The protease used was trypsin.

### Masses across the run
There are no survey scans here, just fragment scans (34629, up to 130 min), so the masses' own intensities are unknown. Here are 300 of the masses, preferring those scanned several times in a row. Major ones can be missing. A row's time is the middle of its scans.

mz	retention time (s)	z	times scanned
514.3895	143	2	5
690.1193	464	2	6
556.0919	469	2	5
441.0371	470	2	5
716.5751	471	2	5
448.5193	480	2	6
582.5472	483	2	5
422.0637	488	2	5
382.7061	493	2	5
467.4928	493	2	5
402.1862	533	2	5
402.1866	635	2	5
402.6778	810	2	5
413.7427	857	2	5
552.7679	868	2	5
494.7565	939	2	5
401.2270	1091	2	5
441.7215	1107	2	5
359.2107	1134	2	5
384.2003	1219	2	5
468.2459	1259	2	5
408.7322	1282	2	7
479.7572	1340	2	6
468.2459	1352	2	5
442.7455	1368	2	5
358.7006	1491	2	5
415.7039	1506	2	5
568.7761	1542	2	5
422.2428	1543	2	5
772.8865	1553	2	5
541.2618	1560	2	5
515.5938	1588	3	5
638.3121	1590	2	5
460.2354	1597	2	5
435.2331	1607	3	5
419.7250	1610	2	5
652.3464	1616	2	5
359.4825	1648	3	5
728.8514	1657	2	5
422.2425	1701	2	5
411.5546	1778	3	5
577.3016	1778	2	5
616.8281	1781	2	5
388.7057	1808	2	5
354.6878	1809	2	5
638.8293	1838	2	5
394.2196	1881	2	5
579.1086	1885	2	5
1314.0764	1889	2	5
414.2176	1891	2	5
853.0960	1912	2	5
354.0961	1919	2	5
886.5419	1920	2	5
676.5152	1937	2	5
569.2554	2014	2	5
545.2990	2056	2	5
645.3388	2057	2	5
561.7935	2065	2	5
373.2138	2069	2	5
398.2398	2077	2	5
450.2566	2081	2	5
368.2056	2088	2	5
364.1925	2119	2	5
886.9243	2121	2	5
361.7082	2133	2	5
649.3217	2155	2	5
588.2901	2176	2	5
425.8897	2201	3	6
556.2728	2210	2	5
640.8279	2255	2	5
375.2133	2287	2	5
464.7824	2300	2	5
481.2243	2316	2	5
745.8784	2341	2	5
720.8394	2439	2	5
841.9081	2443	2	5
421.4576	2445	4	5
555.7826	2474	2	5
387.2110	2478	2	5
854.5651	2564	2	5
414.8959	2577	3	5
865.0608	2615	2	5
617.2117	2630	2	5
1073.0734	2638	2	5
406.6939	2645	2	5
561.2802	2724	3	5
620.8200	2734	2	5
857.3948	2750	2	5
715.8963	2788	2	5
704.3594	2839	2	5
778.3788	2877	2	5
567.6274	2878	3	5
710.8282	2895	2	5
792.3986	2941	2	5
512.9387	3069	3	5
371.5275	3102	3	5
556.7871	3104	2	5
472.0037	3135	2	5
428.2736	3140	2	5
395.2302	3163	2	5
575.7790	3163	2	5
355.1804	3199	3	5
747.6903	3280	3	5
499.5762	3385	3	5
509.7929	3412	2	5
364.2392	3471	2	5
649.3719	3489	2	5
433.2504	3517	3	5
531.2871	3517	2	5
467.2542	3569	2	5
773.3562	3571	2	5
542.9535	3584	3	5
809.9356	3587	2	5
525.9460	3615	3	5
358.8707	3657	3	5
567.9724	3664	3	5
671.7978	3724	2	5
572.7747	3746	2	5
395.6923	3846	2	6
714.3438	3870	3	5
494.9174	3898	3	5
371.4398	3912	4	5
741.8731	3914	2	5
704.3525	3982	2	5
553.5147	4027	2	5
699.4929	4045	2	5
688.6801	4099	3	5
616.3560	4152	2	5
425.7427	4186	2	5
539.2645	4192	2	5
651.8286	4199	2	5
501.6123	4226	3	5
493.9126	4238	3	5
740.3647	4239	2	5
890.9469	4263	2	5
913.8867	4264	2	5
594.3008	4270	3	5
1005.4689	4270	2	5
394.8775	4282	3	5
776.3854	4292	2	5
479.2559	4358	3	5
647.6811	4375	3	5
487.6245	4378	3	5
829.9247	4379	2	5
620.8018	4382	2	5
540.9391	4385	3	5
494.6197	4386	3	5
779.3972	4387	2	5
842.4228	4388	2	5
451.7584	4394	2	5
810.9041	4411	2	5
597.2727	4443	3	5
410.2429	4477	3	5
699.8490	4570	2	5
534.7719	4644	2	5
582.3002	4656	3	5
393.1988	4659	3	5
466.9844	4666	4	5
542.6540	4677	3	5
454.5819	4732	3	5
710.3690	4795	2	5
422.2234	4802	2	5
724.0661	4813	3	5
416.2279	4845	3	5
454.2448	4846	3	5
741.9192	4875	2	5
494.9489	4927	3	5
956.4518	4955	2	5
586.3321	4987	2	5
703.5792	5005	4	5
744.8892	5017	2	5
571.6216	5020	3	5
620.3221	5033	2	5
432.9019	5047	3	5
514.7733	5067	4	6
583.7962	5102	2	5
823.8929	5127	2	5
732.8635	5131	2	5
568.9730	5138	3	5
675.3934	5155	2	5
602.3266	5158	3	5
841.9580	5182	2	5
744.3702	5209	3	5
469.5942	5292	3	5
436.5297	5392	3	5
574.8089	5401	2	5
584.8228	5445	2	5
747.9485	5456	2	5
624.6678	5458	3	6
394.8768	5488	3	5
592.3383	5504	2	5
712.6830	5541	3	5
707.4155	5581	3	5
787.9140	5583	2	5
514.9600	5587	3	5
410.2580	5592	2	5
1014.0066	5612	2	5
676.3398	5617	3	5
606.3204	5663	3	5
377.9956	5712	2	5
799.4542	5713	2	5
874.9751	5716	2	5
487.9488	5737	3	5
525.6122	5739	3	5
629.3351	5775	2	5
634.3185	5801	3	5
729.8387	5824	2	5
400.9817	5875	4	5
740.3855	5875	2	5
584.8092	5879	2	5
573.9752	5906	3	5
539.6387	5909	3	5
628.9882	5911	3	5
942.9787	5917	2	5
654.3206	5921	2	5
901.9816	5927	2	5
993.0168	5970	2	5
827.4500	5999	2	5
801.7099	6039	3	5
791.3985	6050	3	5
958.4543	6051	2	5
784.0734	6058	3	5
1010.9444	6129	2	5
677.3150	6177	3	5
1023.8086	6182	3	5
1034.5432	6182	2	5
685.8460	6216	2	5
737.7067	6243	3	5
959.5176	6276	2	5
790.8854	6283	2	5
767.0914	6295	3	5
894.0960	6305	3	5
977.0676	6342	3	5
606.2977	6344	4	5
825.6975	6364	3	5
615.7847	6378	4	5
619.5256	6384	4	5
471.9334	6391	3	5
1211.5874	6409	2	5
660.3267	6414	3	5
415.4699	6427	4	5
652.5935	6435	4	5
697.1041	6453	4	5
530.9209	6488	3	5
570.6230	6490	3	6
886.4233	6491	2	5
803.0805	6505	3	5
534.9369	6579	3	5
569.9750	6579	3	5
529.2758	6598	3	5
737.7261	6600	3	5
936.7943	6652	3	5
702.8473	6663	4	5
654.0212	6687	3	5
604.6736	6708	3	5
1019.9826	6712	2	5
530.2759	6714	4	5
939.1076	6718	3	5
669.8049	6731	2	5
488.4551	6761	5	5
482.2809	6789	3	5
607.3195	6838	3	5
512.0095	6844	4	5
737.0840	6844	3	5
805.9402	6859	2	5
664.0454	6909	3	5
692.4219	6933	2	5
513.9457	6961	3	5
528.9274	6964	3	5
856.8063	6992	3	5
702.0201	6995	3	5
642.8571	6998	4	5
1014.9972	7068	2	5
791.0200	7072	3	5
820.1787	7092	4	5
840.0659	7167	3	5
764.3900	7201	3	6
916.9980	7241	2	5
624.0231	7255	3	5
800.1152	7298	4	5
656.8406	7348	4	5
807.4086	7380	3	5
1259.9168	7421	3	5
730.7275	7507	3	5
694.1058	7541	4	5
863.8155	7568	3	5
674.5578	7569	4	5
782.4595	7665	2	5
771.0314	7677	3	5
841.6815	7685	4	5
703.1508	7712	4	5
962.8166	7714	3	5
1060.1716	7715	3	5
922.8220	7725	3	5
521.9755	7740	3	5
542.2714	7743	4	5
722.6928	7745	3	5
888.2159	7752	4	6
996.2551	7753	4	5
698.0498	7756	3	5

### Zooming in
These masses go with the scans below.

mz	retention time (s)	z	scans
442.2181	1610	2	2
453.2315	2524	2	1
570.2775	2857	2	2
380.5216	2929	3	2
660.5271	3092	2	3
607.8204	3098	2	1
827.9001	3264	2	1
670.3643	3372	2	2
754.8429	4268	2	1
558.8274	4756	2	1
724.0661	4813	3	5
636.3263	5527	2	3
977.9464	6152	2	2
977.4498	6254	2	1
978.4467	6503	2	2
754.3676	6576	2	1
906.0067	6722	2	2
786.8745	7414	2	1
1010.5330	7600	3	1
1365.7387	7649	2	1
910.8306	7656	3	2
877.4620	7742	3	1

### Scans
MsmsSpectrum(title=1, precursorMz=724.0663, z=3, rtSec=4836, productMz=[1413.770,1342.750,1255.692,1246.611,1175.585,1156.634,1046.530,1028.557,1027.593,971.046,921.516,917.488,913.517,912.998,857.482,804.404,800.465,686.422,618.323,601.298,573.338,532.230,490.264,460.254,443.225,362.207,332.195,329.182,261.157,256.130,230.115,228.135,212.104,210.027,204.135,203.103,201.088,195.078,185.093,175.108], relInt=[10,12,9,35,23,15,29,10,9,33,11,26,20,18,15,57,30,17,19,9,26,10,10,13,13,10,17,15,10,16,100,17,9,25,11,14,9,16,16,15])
What each peak is: 230.115: b2; 971.046: y18^2; 800.465: y7; 573.338: y5; 912.998: y17-17^2; 228.135: internal-QV; 332.195: y3; 686.422: y6; 1156.634: y10; 857.482: y16^2; 329.182: b3; 460.254: y4; 443.225: y4-17; 1342.750: y12; 204.135: y2; 921.516: y17^2; 1413.770: y13; 212.104: b2-18; 1027.593: y9
Candidate: TQVQATKASVENLNLLQQGK
Assignment confidence: confident, 99%
Alternative assignments: n/a
Likely interfering peptide: TTAEEIWQQTGGK, 2+, precursor 724.85. Ions: 203.103: b2; 261.157: y3; 362.207: y4; 490.264: y5; 532.230: b5; 618.323: y6; 804.404: y7; 917.488: y8; 1046.530: y9; 1246.611: y11

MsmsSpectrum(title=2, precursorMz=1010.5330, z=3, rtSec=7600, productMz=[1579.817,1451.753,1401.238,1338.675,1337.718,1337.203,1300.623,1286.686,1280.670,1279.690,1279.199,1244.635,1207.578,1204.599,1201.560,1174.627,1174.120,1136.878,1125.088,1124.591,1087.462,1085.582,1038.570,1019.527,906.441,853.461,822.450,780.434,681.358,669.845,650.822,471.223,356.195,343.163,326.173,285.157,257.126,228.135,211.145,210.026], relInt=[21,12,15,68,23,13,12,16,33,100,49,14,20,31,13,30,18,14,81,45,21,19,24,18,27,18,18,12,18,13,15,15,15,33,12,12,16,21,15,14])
What each peak is: 1279.690: y24^2 13C; 1125.088: y21^2 13C; 1338.675: y11; 1279.199: y24^2; 1124.591: y21^2; 343.163: internal-VGAD; 1174.627: y22^2 13C; 1038.570: y19^2; 228.135: b3; 1579.817: y13; 681.358: b8; 1174.120: y22^2; 356.195: b5; 471.223: b6; 669.845: y11^2; 285.157: b4; 1451.753: y12; 326.173: internal-DPL; 780.434: b9
Candidate: GAVGADPLVGDGAGVLVQIPDSFFREELAK isolated at M+2
Assignment confidence: fairly confident, 90%
Alternative assignments: n/a

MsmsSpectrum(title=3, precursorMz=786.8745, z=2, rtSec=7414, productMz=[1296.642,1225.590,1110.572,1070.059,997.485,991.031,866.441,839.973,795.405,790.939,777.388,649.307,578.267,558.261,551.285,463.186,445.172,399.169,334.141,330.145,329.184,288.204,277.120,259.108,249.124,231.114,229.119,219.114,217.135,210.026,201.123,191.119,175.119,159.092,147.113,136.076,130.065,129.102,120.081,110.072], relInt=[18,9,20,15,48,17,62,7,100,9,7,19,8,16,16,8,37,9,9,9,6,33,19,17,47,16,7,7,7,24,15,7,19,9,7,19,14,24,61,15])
What each peak is: 795.405: y7; 866.441: y8; 120.081: immonium F; 997.485: y9; 249.124: a2; 445.172: b4-18; 129.102: y1-18; 1110.572: y10; 277.120: b2; 1296.642: y12; 259.108: b2-18; 551.285: y5; 558.261: b5-18; 201.123: y2-17; 334.141: internal-FAD; 330.145: b3-18; 1225.590: y11; 578.267: internal-PFGFE; 463.186: b4; 229.119: internal-DL; 219.114: internal-FA; 147.113: y1; 191.119: internal-FA-28; 777.388: y7-18; 329.184: y3-18
Candidate: EFADLMAPFGFEAK
Assignment confidence: confident, 99%
Alternative assignments: n/a

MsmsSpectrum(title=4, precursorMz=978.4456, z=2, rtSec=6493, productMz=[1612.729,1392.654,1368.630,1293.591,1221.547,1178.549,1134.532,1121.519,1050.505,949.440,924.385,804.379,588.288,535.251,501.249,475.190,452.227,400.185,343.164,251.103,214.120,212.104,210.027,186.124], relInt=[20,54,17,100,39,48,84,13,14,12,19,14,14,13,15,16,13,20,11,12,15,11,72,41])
What each peak is: 1293.591: y11; 1392.654: y12; 1178.549: y10; 186.124: a2; 400.185: b4; 1612.729: y14; 501.249: y3; 214.120: b2; 1050.505: y8; 1121.519: y9; 949.440: y7; 343.164: b3
Candidate: NVEGYVN[Deamidated]GATSDFVYYR isolated at M+1
Assignment confidence: fairly confident, 90%
Alternative assignments: n/a

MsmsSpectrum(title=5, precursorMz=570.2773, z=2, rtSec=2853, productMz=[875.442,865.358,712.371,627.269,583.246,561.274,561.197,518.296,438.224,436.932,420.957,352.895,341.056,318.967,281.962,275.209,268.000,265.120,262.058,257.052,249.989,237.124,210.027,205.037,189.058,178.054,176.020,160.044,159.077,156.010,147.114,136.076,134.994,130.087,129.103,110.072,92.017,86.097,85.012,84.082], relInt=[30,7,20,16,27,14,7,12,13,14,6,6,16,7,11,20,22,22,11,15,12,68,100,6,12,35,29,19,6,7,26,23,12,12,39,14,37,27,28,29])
What each peak is: 237.124: a2; 129.103: y1-18; 875.442: y8; 84.082: immonium K-17; 147.114: y1; 136.076: immonium Y; 265.120: b2; 275.209: y2; 712.371: y7; 110.072: immonium H; 561.274: precursor-18^2; 438.224: y8^2; 518.296: y5; 130.087: y1-17; 865.358: b8
Candidate: TYYGHGADKK
Assignment confidence: confident, 99%
Alternative assignments: n/a

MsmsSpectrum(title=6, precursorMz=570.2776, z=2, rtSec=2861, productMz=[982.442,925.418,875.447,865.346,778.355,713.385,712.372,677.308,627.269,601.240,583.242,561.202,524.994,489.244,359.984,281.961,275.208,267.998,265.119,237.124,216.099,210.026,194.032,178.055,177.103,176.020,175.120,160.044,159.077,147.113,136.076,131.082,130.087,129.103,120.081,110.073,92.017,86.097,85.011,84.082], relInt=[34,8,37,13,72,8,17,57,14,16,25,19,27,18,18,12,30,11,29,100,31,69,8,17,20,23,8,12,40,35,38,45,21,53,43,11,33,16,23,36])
The same precursor as scan 5 and at about the same time. The peaks in common include that scan's b2, b8, y1, y2, y7 and y8.
What each peak is: 237.124: a2; 129.103: y1-18; 136.076: immonium Y; 875.447: y8; 84.082: immonium K-17; 147.113: y1; 275.208: y2; 265.119: b2; 130.087: y1-17; 712.372: y7; 865.346: b8; 110.073: immonium H
Candidate: TYYGHGADKK
Assignment confidence: fairly confident, 90%
Alternative assignments: n/a
Likely interfering peptide: SAGFTGMEQGR, 2+, precursor 570.76. Ions: 159.077: b2; 175.120: y1; 216.099: b3; 489.244: y4; 677.308: y6; 778.355: y7; 925.418: y8; 982.442: y9

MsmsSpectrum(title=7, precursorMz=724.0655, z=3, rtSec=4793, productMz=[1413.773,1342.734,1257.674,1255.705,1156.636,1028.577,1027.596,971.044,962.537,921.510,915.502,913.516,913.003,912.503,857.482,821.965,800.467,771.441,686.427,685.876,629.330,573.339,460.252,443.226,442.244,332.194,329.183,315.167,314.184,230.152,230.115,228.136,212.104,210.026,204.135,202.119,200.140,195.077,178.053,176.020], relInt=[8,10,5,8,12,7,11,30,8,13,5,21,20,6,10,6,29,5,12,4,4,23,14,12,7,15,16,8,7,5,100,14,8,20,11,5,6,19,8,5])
Same precursor as scan 1. Recurring here: scan 1's y7, y9, y10, y12, y13, y16^2, y17^2 and y18^2.
What each peak is: 230.115: b2; 971.044: y18^2; 800.467: y7; 573.339: y5; 913.003: y17-17^2; 329.183: b3; 332.194: y3; 460.252: y4; 228.136: internal-QV; 921.510: y17^2; 686.427: y6; 443.226: y4-17; 1156.636: y10; 204.135: y2; 1027.596: y9; 1342.734: y12; 857.482: y16^2; 1413.773: y13; 962.537: y18-17^2; 315.167: y3-17; 212.104: b2-18; 1255.705: y11; 314.184: y3-18; 442.244: y4-18; 821.965: y15^2; 912.503: y17-18^2; 200.140: internal-KA; 771.441: y14^2; 202.119: a2; 915.502: b9; 230.152: internal-TK; 629.330: b6; 685.876: b13^2
Candidate: TQVQATKASVENLNLLQQGK
Assignment confidence: confident, 99%
Alternative assignments: n/a

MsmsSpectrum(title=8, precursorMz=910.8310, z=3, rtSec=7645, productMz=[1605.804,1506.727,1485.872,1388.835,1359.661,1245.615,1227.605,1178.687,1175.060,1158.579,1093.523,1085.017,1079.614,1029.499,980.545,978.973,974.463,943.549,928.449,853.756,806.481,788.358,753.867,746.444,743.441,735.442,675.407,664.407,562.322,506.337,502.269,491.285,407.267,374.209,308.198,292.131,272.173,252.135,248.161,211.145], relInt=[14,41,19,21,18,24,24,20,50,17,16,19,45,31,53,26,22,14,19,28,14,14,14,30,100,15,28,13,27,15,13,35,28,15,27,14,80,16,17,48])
What each peak is: 743.441: y15^2; 980.545: y10; 211.145: internal-PL; 1079.614: y11; 491.285: y5; 746.444: y8; 675.407: y7; 407.267: internal-PPLV; 562.322: y6; 308.198: internal-PPL; 1227.605: b12-18; 1245.615: b12; 974.463: b9; 1178.687: y12; 1485.872: y15; 1158.579: b11; 248.161: y2; 506.337: internal-PPLVV
Candidate: VSPDVQANYLASPPLVVAYALAGSVTK
Assignment confidence: fairly confident, 90%
Alternative assignments: n/a
Likely interfering peptide: ATPIYQTTSYVFDDADHAASLFGLK, 3+, precursor 911.11. Ions: 664.407: y6; 735.442: y7; 806.481: y8; 1359.661: y13; 1506.727: y14; 1605.804: y15

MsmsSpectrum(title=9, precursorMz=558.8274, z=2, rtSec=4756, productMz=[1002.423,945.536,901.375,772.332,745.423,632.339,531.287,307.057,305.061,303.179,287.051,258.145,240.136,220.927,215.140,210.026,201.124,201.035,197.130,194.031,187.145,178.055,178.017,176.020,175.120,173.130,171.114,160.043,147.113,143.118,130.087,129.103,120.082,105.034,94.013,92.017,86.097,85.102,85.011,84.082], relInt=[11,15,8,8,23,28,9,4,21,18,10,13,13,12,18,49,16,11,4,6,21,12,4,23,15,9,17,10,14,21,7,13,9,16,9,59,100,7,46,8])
What each peak is: 86.097: immonium L/I; 632.339: y6; 745.423: y7; 143.118: a2; 303.179: y3; 171.114: b2; 175.120: y1; 945.536: y9; 258.145: b3; 240.136: b3-18; 531.287: y5
Candidate: VASLLTIDGAR isolated at M+1
Assignment confidence: confident, 99%
Alternative assignments: n/a

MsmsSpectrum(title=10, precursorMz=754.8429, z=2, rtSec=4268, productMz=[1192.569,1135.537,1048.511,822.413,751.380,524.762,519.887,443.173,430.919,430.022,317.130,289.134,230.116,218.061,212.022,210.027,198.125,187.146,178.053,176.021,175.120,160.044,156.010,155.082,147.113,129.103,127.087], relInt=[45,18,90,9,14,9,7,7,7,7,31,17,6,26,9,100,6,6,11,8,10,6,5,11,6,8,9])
What each peak is: 1048.511: y10; 1192.569: y12; 317.130: b3; 218.061: b2; 1135.537: y11; 289.134: a3; 751.380: y7; 175.120: y1; 822.413: y8; 524.762: y10^2; 443.173: b5-18
Candidate: C[Carbamidomethyl]GVGSPEAAAEFASR
Assignment confidence: confident, 99%
Alternative assignments: n/a

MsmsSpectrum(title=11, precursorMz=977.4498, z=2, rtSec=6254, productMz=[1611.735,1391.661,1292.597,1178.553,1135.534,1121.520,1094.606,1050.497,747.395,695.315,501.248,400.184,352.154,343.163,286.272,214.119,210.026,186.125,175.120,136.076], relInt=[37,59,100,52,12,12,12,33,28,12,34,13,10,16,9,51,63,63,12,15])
What each peak is: 1292.597: y11; 186.125: a2; 1391.661: y12; 1178.553: y10; 214.119: b2; 501.248: y3; 1050.497: y8; 343.163: b3; 136.076: immonium Y; 400.184: b4; 175.120: y1; 1121.520: y9
Candidate: NVEGYVNGATSDFVYYR
Assignment confidence: confident, 99%
Alternative assignments: n/a

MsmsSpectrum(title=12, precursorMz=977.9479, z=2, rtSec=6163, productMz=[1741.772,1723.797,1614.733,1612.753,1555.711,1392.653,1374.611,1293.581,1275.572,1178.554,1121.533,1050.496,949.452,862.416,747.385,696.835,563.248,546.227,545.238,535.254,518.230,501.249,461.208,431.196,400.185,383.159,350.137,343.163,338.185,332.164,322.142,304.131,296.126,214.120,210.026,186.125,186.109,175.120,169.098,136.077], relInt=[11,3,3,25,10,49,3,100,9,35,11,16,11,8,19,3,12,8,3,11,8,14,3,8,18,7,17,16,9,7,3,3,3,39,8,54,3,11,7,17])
Relative to scan 11, this peptide measures about 1.00 Da heavier. Recurring here: scan 11's b2, b3, b4, y1, y3, y8, y9 and y10. Shifted by that mass: that scan's y11 to 1293.581, y12 to 1392.653.
What each peak is: 1293.581: y11; 186.125: a2; 1392.653: y12; 214.120: b2; 1178.554: y10; 1612.753: y14; 747.385: y5; 400.185: b4; 136.077: immonium Y; 350.137: internal-EGY; 1050.496: y8; 343.163: b3; 501.249: y3; 563.248: b5; 535.254: a5; 1121.533: y9; 1741.772: y15; 949.452: y7; 175.120: y1; 1555.711: y13; 1275.572: y11-18; 338.185: y2; 546.227: b5-17; 862.416: y6; 383.159: b4-17; 545.238: b5-18; 696.835: y12^2
Candidate: NVEGYVN[Deamidated]GATSDFVYYR
Assignment confidence: confident, 99%
Alternative assignments: n/a

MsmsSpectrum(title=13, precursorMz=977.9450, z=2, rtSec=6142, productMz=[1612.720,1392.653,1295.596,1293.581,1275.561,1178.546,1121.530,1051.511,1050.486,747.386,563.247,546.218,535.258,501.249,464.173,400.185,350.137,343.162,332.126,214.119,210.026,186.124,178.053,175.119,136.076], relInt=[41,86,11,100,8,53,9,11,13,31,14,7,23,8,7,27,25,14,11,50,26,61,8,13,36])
Same precursor as scan 12 and at about the same time. Recurring here: that scan's y3, y5, y8, y9, y10, y11, y12 and y14.
What each peak is: 1293.581: y11; 1392.653: y12; 186.124: a2; 1178.546: y10; 214.119: b2; 1612.720: y14; 136.076: immonium Y; 747.386: y5; 400.185: b4; 350.137: internal-EGY; 563.247: b5; 343.162: b3; 1050.486: y8; 175.119: y1; 332.126: internal-EGY-18; 1121.530: y9; 501.249: y3; 1275.561: y11-18; 546.218: b5-17
Candidate: NVEGYVN[Deamidated]GATSDFVYYR
Assignment confidence: confident, 99%
Alternative assignments: n/a

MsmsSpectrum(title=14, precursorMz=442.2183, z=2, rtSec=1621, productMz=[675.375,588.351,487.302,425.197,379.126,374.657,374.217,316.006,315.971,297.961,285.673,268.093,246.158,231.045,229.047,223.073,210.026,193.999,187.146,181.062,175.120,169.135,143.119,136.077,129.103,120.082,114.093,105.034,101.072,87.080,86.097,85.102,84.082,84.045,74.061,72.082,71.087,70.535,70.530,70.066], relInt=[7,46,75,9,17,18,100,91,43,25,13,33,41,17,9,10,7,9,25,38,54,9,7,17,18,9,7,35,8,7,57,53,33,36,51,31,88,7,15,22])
What each peak is: no assignments
Candidate: no reliable match

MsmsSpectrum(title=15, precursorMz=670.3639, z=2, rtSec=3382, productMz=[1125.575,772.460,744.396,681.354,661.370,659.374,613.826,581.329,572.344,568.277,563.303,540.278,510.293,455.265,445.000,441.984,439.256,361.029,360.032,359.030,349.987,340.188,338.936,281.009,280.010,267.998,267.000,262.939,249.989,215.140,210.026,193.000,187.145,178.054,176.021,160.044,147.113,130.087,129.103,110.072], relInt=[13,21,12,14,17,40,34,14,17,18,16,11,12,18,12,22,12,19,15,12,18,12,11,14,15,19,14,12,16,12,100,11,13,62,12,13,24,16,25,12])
What each peak is: 659.374: y7; 613.826: y12^2; 129.103: y1-18; 147.113: y1; 772.460: y8; 455.265: y9^2; 568.277: b5; 572.344: y6; 661.370: precursor-18^2; 563.303: y11^2; 130.087: y1-17; 681.354: b6; 187.145: a2; 110.072: immonium H; 215.140: b2; 540.278: a5
Candidate: ITTDHISPAGSIK
Assignment confidence: confident, 99%
Alternative assignments: n/a

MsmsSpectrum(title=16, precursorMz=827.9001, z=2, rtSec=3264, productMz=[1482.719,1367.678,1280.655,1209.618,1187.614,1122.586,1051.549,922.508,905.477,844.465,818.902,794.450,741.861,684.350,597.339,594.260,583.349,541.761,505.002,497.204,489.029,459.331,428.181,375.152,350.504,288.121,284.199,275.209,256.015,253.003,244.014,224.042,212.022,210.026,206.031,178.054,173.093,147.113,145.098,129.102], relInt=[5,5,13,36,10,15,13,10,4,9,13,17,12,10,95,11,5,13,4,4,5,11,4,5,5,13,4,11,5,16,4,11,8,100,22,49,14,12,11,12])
What each peak is: 1209.618: y11; 794.450: y7; 1122.586: y10; 173.093: b2; 1280.655: y12; 818.902: precursor-18^2; 288.121: b3; 1051.549: y9; 741.861: y14^2; 129.102: y1-18; 147.113: y1; 459.331: y4; 275.209: y2; 145.098: a2; 684.350: y13^2; 922.508: y8; 1367.678: y13; 1482.719: y14; 375.152: b4; 428.181: b5-18; 905.477: y8-17
Candidate: TADSASAEQGYDALKK
Assignment confidence: confident, 99%
Alternative assignments: n/a

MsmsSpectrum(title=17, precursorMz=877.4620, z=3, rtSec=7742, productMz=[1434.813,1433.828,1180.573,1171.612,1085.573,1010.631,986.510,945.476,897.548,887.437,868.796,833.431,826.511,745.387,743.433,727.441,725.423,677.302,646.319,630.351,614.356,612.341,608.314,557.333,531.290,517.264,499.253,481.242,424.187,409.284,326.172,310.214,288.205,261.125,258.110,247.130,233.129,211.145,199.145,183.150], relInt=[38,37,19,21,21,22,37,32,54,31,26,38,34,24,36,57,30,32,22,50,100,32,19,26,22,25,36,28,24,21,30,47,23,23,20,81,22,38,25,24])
What each peak is: 247.130: y2; 630.351: b7; 310.214: internal-PLV; 743.433: b8; 499.253: b6-18; 612.341: b7-18; 677.302: internal-PVEYGM; 725.423: b8-18; 326.172: internal-PVE; 517.264: b6; 409.284: internal-PLVV
Candidate: SGTVTAILIEDAQPVEYGMPLVVVE
Assignment confidence: tentative, 60%
Alternative assignments: n/a

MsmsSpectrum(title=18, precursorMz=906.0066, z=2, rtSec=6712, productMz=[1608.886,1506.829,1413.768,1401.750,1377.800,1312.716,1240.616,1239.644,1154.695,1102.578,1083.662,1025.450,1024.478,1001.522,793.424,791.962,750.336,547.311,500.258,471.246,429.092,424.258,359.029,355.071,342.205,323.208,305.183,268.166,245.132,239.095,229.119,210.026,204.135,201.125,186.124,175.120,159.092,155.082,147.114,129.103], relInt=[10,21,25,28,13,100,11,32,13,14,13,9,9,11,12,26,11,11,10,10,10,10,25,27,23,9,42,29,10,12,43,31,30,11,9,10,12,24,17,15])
What each peak is: 229.119: b2; 305.183: y3; 204.135: y2; 791.962: y14^2; 342.205: b3; 1506.829: b13; 147.114: y1; 129.103: y1-18; 1083.662: y10; 1154.695: y11; 1377.800: b12; 159.092: immonium W; 547.311: y5; 201.125: a2; 471.246: b4; 186.124: y2-18
Candidate: VEIEWAGRPLILETGK
Assignment confidence: confident, 99%
Alternative assignments: n/a

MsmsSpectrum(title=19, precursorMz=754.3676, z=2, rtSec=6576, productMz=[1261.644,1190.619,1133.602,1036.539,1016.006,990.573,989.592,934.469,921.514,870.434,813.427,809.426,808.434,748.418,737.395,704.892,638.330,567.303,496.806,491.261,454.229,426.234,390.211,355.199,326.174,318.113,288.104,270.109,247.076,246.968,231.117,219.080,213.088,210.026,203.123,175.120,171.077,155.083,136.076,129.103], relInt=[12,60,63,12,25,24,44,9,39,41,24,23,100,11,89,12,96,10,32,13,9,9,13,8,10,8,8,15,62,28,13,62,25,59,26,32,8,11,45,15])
What each peak is: 808.434: y7; 638.330: y5; 737.395: y6; 1133.602: y10; 247.076: b2; 219.080: a2; 1190.619: y11; 921.514: y8; 175.120: y1; 213.088: internal-PD; 270.109: internal-GPD; 390.211: y3; 491.261: y4; 1261.644: y12; 1036.539: y9; 155.083: internal-GP; 567.303: y10^2; 326.174: internal-PDL; 318.113: b3
Candidate: DMAGPDLAVFTSQR
Assignment confidence: confident, 99%
Alternative assignments: n/a

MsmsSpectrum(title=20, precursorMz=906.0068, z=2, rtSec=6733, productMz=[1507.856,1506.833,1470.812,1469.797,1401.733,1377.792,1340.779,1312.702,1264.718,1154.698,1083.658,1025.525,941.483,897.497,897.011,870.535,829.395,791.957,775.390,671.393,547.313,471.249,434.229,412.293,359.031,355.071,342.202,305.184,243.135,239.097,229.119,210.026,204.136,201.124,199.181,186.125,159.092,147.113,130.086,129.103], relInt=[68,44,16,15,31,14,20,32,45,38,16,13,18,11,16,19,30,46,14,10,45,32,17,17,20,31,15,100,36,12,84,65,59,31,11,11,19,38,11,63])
The same precursor as scan 18 and at about the same time. The peaks in common include that scan's b13, y1, y2, y3, y5, y10, y11 and y14^2.
What each peak is: 305.184: y3; 229.119: b2; 129.103: y1-18; 204.136: y2; 791.957: y14^2; 547.313: y5; 1264.718: b11; 1506.833: b13; 1154.698: y11; 147.113: y1; 243.135: internal-EI; 471.249: b4; 201.124: a2; 1340.779: y12; 159.092: immonium W; 870.535: y8; 941.483: b8; 434.229: y4; 1470.812: y13 13C; 897.011: precursor-18^2; 1083.658: y10; 342.202: b3; 1469.797: y13; 1377.792: b12; 186.125: y2-18; 130.086: y1-17; 897.497: precursor-17^2
Candidate: VEIEWAGRPLILETGK
Assignment confidence: confident, 99%
Alternative assignments: n/a

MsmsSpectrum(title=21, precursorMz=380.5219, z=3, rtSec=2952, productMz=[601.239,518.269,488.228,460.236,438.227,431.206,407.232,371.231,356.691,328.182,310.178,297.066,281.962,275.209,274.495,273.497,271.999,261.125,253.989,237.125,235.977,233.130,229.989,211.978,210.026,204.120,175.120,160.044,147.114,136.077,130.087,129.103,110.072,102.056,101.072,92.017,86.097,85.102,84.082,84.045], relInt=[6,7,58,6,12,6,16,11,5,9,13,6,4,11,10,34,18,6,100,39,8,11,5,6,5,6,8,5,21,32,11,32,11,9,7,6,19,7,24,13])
The same neutral mass as scan 5, at another charge, but 2 min later. Shared peaks include scan 5's y1, y2 and y8^2.
What each peak is: 237.125: a2; 129.103: y1-18; 136.077: immonium Y; 84.082: immonium K-17; 147.114: y1; 438.227: y8^2; 275.209: y2; 130.087: y1-17; 110.072: immonium H; 328.182: y6^2; 356.691: y7^2
Candidate: TYYGHGADKK
Assignment confidence: confident, 99%
Alternative assignments: n/a

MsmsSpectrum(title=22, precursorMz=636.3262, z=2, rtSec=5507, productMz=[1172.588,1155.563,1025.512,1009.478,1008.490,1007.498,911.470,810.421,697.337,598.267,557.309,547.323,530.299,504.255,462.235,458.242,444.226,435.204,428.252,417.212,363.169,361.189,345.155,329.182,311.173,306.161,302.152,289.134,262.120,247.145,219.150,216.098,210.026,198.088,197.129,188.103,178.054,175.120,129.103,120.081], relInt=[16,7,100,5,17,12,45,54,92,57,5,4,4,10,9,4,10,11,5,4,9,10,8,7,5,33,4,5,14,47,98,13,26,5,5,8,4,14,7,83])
What each peak is: 1025.512: y8; 219.150: a2; 697.337: y5; 120.081: immonium F; 598.267: y4; 810.421: y6; 247.145: b2; 911.470: y7; 306.161: y2; 1008.490: y8-17; 1172.588: y9; 175.120: y1; 262.120: internal-FN; 216.098: internal-NT; 1007.498: y8-18; 435.204: y3; 444.226: b4-18; 361.189: b3; 504.255: y8-18^2; 462.235: b4; 363.169: internal-FNT; 345.155: internal-FNT-18; 188.103: internal-NT-28; 1155.563: y9-17; 329.182: internal-NTL; 198.088: internal-NT-18; 428.252: internal-NTLV; 311.173: internal-NTL-18; 557.309: b5-18; 289.134: y2-17
Candidate: VFNTLVYEMR
Assignment confidence: confident, 99%
Alternative assignments: n/a

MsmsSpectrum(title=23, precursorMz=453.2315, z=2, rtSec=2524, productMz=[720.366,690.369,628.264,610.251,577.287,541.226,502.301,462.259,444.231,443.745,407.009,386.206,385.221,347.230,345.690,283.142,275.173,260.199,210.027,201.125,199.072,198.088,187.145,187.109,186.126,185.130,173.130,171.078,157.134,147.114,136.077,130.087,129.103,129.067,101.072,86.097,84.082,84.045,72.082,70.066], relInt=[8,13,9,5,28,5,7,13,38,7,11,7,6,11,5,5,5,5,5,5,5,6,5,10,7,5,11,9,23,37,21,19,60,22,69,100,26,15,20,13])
What each peak is: 86.097: immonium L/I; 101.072: a1; 129.103: y1-18; 444.231: precursor-18^2; 147.114: y1; 577.287: y5; 84.082: immonium K-17; 130.087: y1-17; 84.045: immonium Q-17; 462.259: y4; 690.369: y6; 347.230: y3; 173.130: internal-SL-28; 628.264: b6-18; 198.088: b2-18; 345.690: y6^2; 201.125: internal-SL; 541.226: b5-18; 260.199: y2; 199.072: b2-17
Candidate: QSLDDSIK
Assignment confidence: confident, 99%
Alternative assignments: n/a

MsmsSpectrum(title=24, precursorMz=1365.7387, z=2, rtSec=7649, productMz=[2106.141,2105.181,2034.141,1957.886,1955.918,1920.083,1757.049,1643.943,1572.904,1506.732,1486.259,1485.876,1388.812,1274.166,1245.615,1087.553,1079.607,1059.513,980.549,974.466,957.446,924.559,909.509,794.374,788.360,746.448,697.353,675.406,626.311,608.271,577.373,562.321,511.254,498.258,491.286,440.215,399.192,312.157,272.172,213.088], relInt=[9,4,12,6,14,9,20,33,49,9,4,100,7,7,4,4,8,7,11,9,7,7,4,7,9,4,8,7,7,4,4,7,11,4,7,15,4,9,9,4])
The same neutral mass as scan 8, in a different charge state and at about the same time. Recurring here: that scan's b12, y5, y6, y7, y8, y10, y11 and y15.
What each peak is: 1485.876: y15; 1572.904: y16; 1643.943: y17; 1757.049: y18; 440.215: internal-PDVQ; 2034.141: y20; 511.254: internal-PDVQA; 980.549: y10; 312.157: internal-PDV; 1920.083: y19; 974.466: b9; 1079.607: y11; 697.353: b7; 562.321: y6; 491.286: y5; 626.311: b6; 1388.812: y14; 794.374: b8-17; 675.406: y7; 957.446: b9-17; 2105.181: y21; 498.258: b5; 577.373: internal-PPLVVA; 1245.615: b12; 213.088: internal-PD; 1087.553: b10; 909.509: y9; 746.448: y8; 399.192: b4
Candidate: VSPDVQANYLASPPLVVAYALAGSVTK
Assignment confidence: confident, 99%
Alternative assignments: n/a

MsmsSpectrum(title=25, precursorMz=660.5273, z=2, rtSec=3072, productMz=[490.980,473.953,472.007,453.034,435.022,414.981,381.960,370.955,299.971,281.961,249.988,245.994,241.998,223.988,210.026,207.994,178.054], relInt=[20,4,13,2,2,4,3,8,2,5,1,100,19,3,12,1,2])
What each peak is: no assignments
Candidate: unidentified

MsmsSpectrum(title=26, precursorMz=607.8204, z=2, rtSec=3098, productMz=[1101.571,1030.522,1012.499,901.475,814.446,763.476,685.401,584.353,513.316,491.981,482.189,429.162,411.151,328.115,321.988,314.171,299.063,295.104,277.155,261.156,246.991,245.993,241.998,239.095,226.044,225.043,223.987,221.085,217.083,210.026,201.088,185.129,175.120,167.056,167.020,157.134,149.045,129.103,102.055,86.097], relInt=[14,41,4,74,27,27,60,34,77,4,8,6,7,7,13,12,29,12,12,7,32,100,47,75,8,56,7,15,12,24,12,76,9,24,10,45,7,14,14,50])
What each peak is: 513.316: y4; 185.129: b2; 901.475: y8; 685.401: y6; 86.097: immonium L/I; 157.134: a2; 1030.522: y9; 584.353: y5; 814.446: y7; 102.055: immonium E; 314.171: b3; 217.083: internal-ES; 201.088: internal-AE; 175.120: y1; 1012.499: y9-18
Candidate: LAESETAPQLR
Assignment confidence: confident, 99%
Alternative assignments: n/a

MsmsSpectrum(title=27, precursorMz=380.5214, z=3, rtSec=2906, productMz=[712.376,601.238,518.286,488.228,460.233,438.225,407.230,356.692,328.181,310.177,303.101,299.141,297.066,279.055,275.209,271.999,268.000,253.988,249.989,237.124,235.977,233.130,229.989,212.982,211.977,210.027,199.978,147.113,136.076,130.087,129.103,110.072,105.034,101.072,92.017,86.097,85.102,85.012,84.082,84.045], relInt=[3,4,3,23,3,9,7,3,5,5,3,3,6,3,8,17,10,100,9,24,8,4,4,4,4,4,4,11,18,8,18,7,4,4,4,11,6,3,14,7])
Same precursor as scan 21. Recurring here: that scan's y1, y2, y6^2, y7^2 and y8^2.
What each peak is: 237.124: a2; 129.103: y1-18; 136.076: immonium Y; 84.082: immonium K-17; 147.113: y1; 438.225: y8^2; 275.209: y2; 130.087: y1-17; 110.072: immonium H; 328.181: y6^2; 356.692: y7^2; 712.376: y7
Candidate: TYYGHGADKK
Assignment confidence: confident, 99%
Alternative assignments: n/a

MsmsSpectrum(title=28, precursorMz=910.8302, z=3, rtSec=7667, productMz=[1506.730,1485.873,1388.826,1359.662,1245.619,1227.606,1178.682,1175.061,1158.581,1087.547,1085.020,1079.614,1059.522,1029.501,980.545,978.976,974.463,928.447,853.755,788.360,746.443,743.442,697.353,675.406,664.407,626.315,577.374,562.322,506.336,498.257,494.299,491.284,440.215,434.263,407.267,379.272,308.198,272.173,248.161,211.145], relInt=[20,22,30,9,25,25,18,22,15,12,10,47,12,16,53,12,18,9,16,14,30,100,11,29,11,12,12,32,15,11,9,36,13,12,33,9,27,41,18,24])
Same precursor as scan 8 and at about the same time. The peaks in common include scan 8's y6, y7, y8, y10, y11, y12, y15 and y15^2.
What each peak is: 743.442: y15^2; 980.545: y10; 1079.614: y11; 491.284: y5; 407.267: internal-PPLV; 562.322: y6; 746.443: y8; 1388.826: y14; 675.406: y7; 308.198: internal-PPL; 1245.619: b12; 1227.606: b12-18; 211.145: internal-PL; 1485.873: y15; 974.463: b9; 1178.682: y12; 248.161: y2; 506.336: internal-PPLVV; 1158.581: b11; 440.215: internal-PDVQ; 1087.547: b10; 626.315: b6; 434.263: y4; 697.353: b7; 498.257: b5
Candidate: VSPDVQANYLASPPLVVAYALAGSVTK
Assignment confidence: confident, 99%
Alternative assignments: n/a
Likely interfering peptide: ATPIYQTTSYVFDDADHAASLFGLK, 3+, precursor 911.11. Ions: 577.374: y5; 664.407: y6; 1359.662: y13; 1506.730: y14

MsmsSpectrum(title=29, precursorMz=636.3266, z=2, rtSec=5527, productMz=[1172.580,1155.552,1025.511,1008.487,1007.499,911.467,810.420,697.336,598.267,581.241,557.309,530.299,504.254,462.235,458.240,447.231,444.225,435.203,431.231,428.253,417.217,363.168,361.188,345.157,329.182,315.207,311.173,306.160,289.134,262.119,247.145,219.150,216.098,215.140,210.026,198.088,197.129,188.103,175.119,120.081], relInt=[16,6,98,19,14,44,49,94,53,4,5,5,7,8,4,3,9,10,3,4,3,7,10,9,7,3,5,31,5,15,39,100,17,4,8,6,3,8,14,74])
The same precursor as scan 22 and at about the same time. Shared peaks include scan 22's y2, y3, y4, y5, y6, y7, y8 and y9.
What each peak is: 219.150: a2; 1025.511: y8; 697.336: y5; 120.081: immonium F; 598.267: y4; 810.420: y6; 911.467: y7; 247.145: b2; 306.160: y2; 1008.487: y8-17; 216.098: internal-NT; 1172.580: y9; 262.119: internal-FN; 1007.499: y8-18; 175.119: y1; 435.203: y3; 361.188: b3; 345.157: internal-FNT-18; 444.225: b4-18; 188.103: internal-NT-28; 462.235: b4; 363.168: internal-FNT; 329.182: internal-NTL; 504.254: y8-18^2; 1155.552: y9-17; 198.088: internal-NT-18; 289.134: y2-17; 557.309: b5-18; 311.173: internal-NTL-18; 581.241: y4-17; 428.253: internal-NTLV; 215.140: internal-TL; 447.231: y7-18^2; 197.129: internal-TL-18
Candidate: VFNTLVYEMR
Assignment confidence: confident, 99%
Alternative assignments: n/a

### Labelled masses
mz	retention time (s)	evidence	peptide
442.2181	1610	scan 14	unknown
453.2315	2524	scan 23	QSLDDSIK
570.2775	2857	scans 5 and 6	TYYGHGADKK
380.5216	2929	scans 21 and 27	TYYGHGADKK
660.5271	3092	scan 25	unknown
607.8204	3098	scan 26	LAESETAPQLR
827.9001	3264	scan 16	TADSASAEQGYDALKK
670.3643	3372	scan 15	ITTDHISPAGSIK
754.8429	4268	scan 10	C[Carbamidomethyl]GVGSPEAAAEFASR
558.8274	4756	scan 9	VASLLTIDGAR isolated at M+1
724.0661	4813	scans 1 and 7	TQVQATKASVENLNLLQQGK
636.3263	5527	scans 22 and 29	VFNTLVYEMR
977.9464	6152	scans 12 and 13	NVEGYVN[Deamidated]GATSDFVYYR
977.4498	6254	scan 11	NVEGYVNGATSDFVYYR
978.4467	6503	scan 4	NVEGYVN[Deamidated]GATSDFVYYR isolated at M+1
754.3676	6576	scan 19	DMAGPDLAVFTSQR
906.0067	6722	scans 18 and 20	VEIEWAGRPLILETGK
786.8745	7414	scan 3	EFADLMAPFGFEAK
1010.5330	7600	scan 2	GAVGADPLVGDGAGVLVQIPDSFFREELAK isolated at M+2
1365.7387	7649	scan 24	VSPDVQANYLASPPLVVAYALAGSVTK
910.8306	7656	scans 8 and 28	VSPDVQANYLASPPLVVAYALAGSVTK
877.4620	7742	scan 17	SGTVTAILIEDAQPVEYGMPLVVVE (uncertain)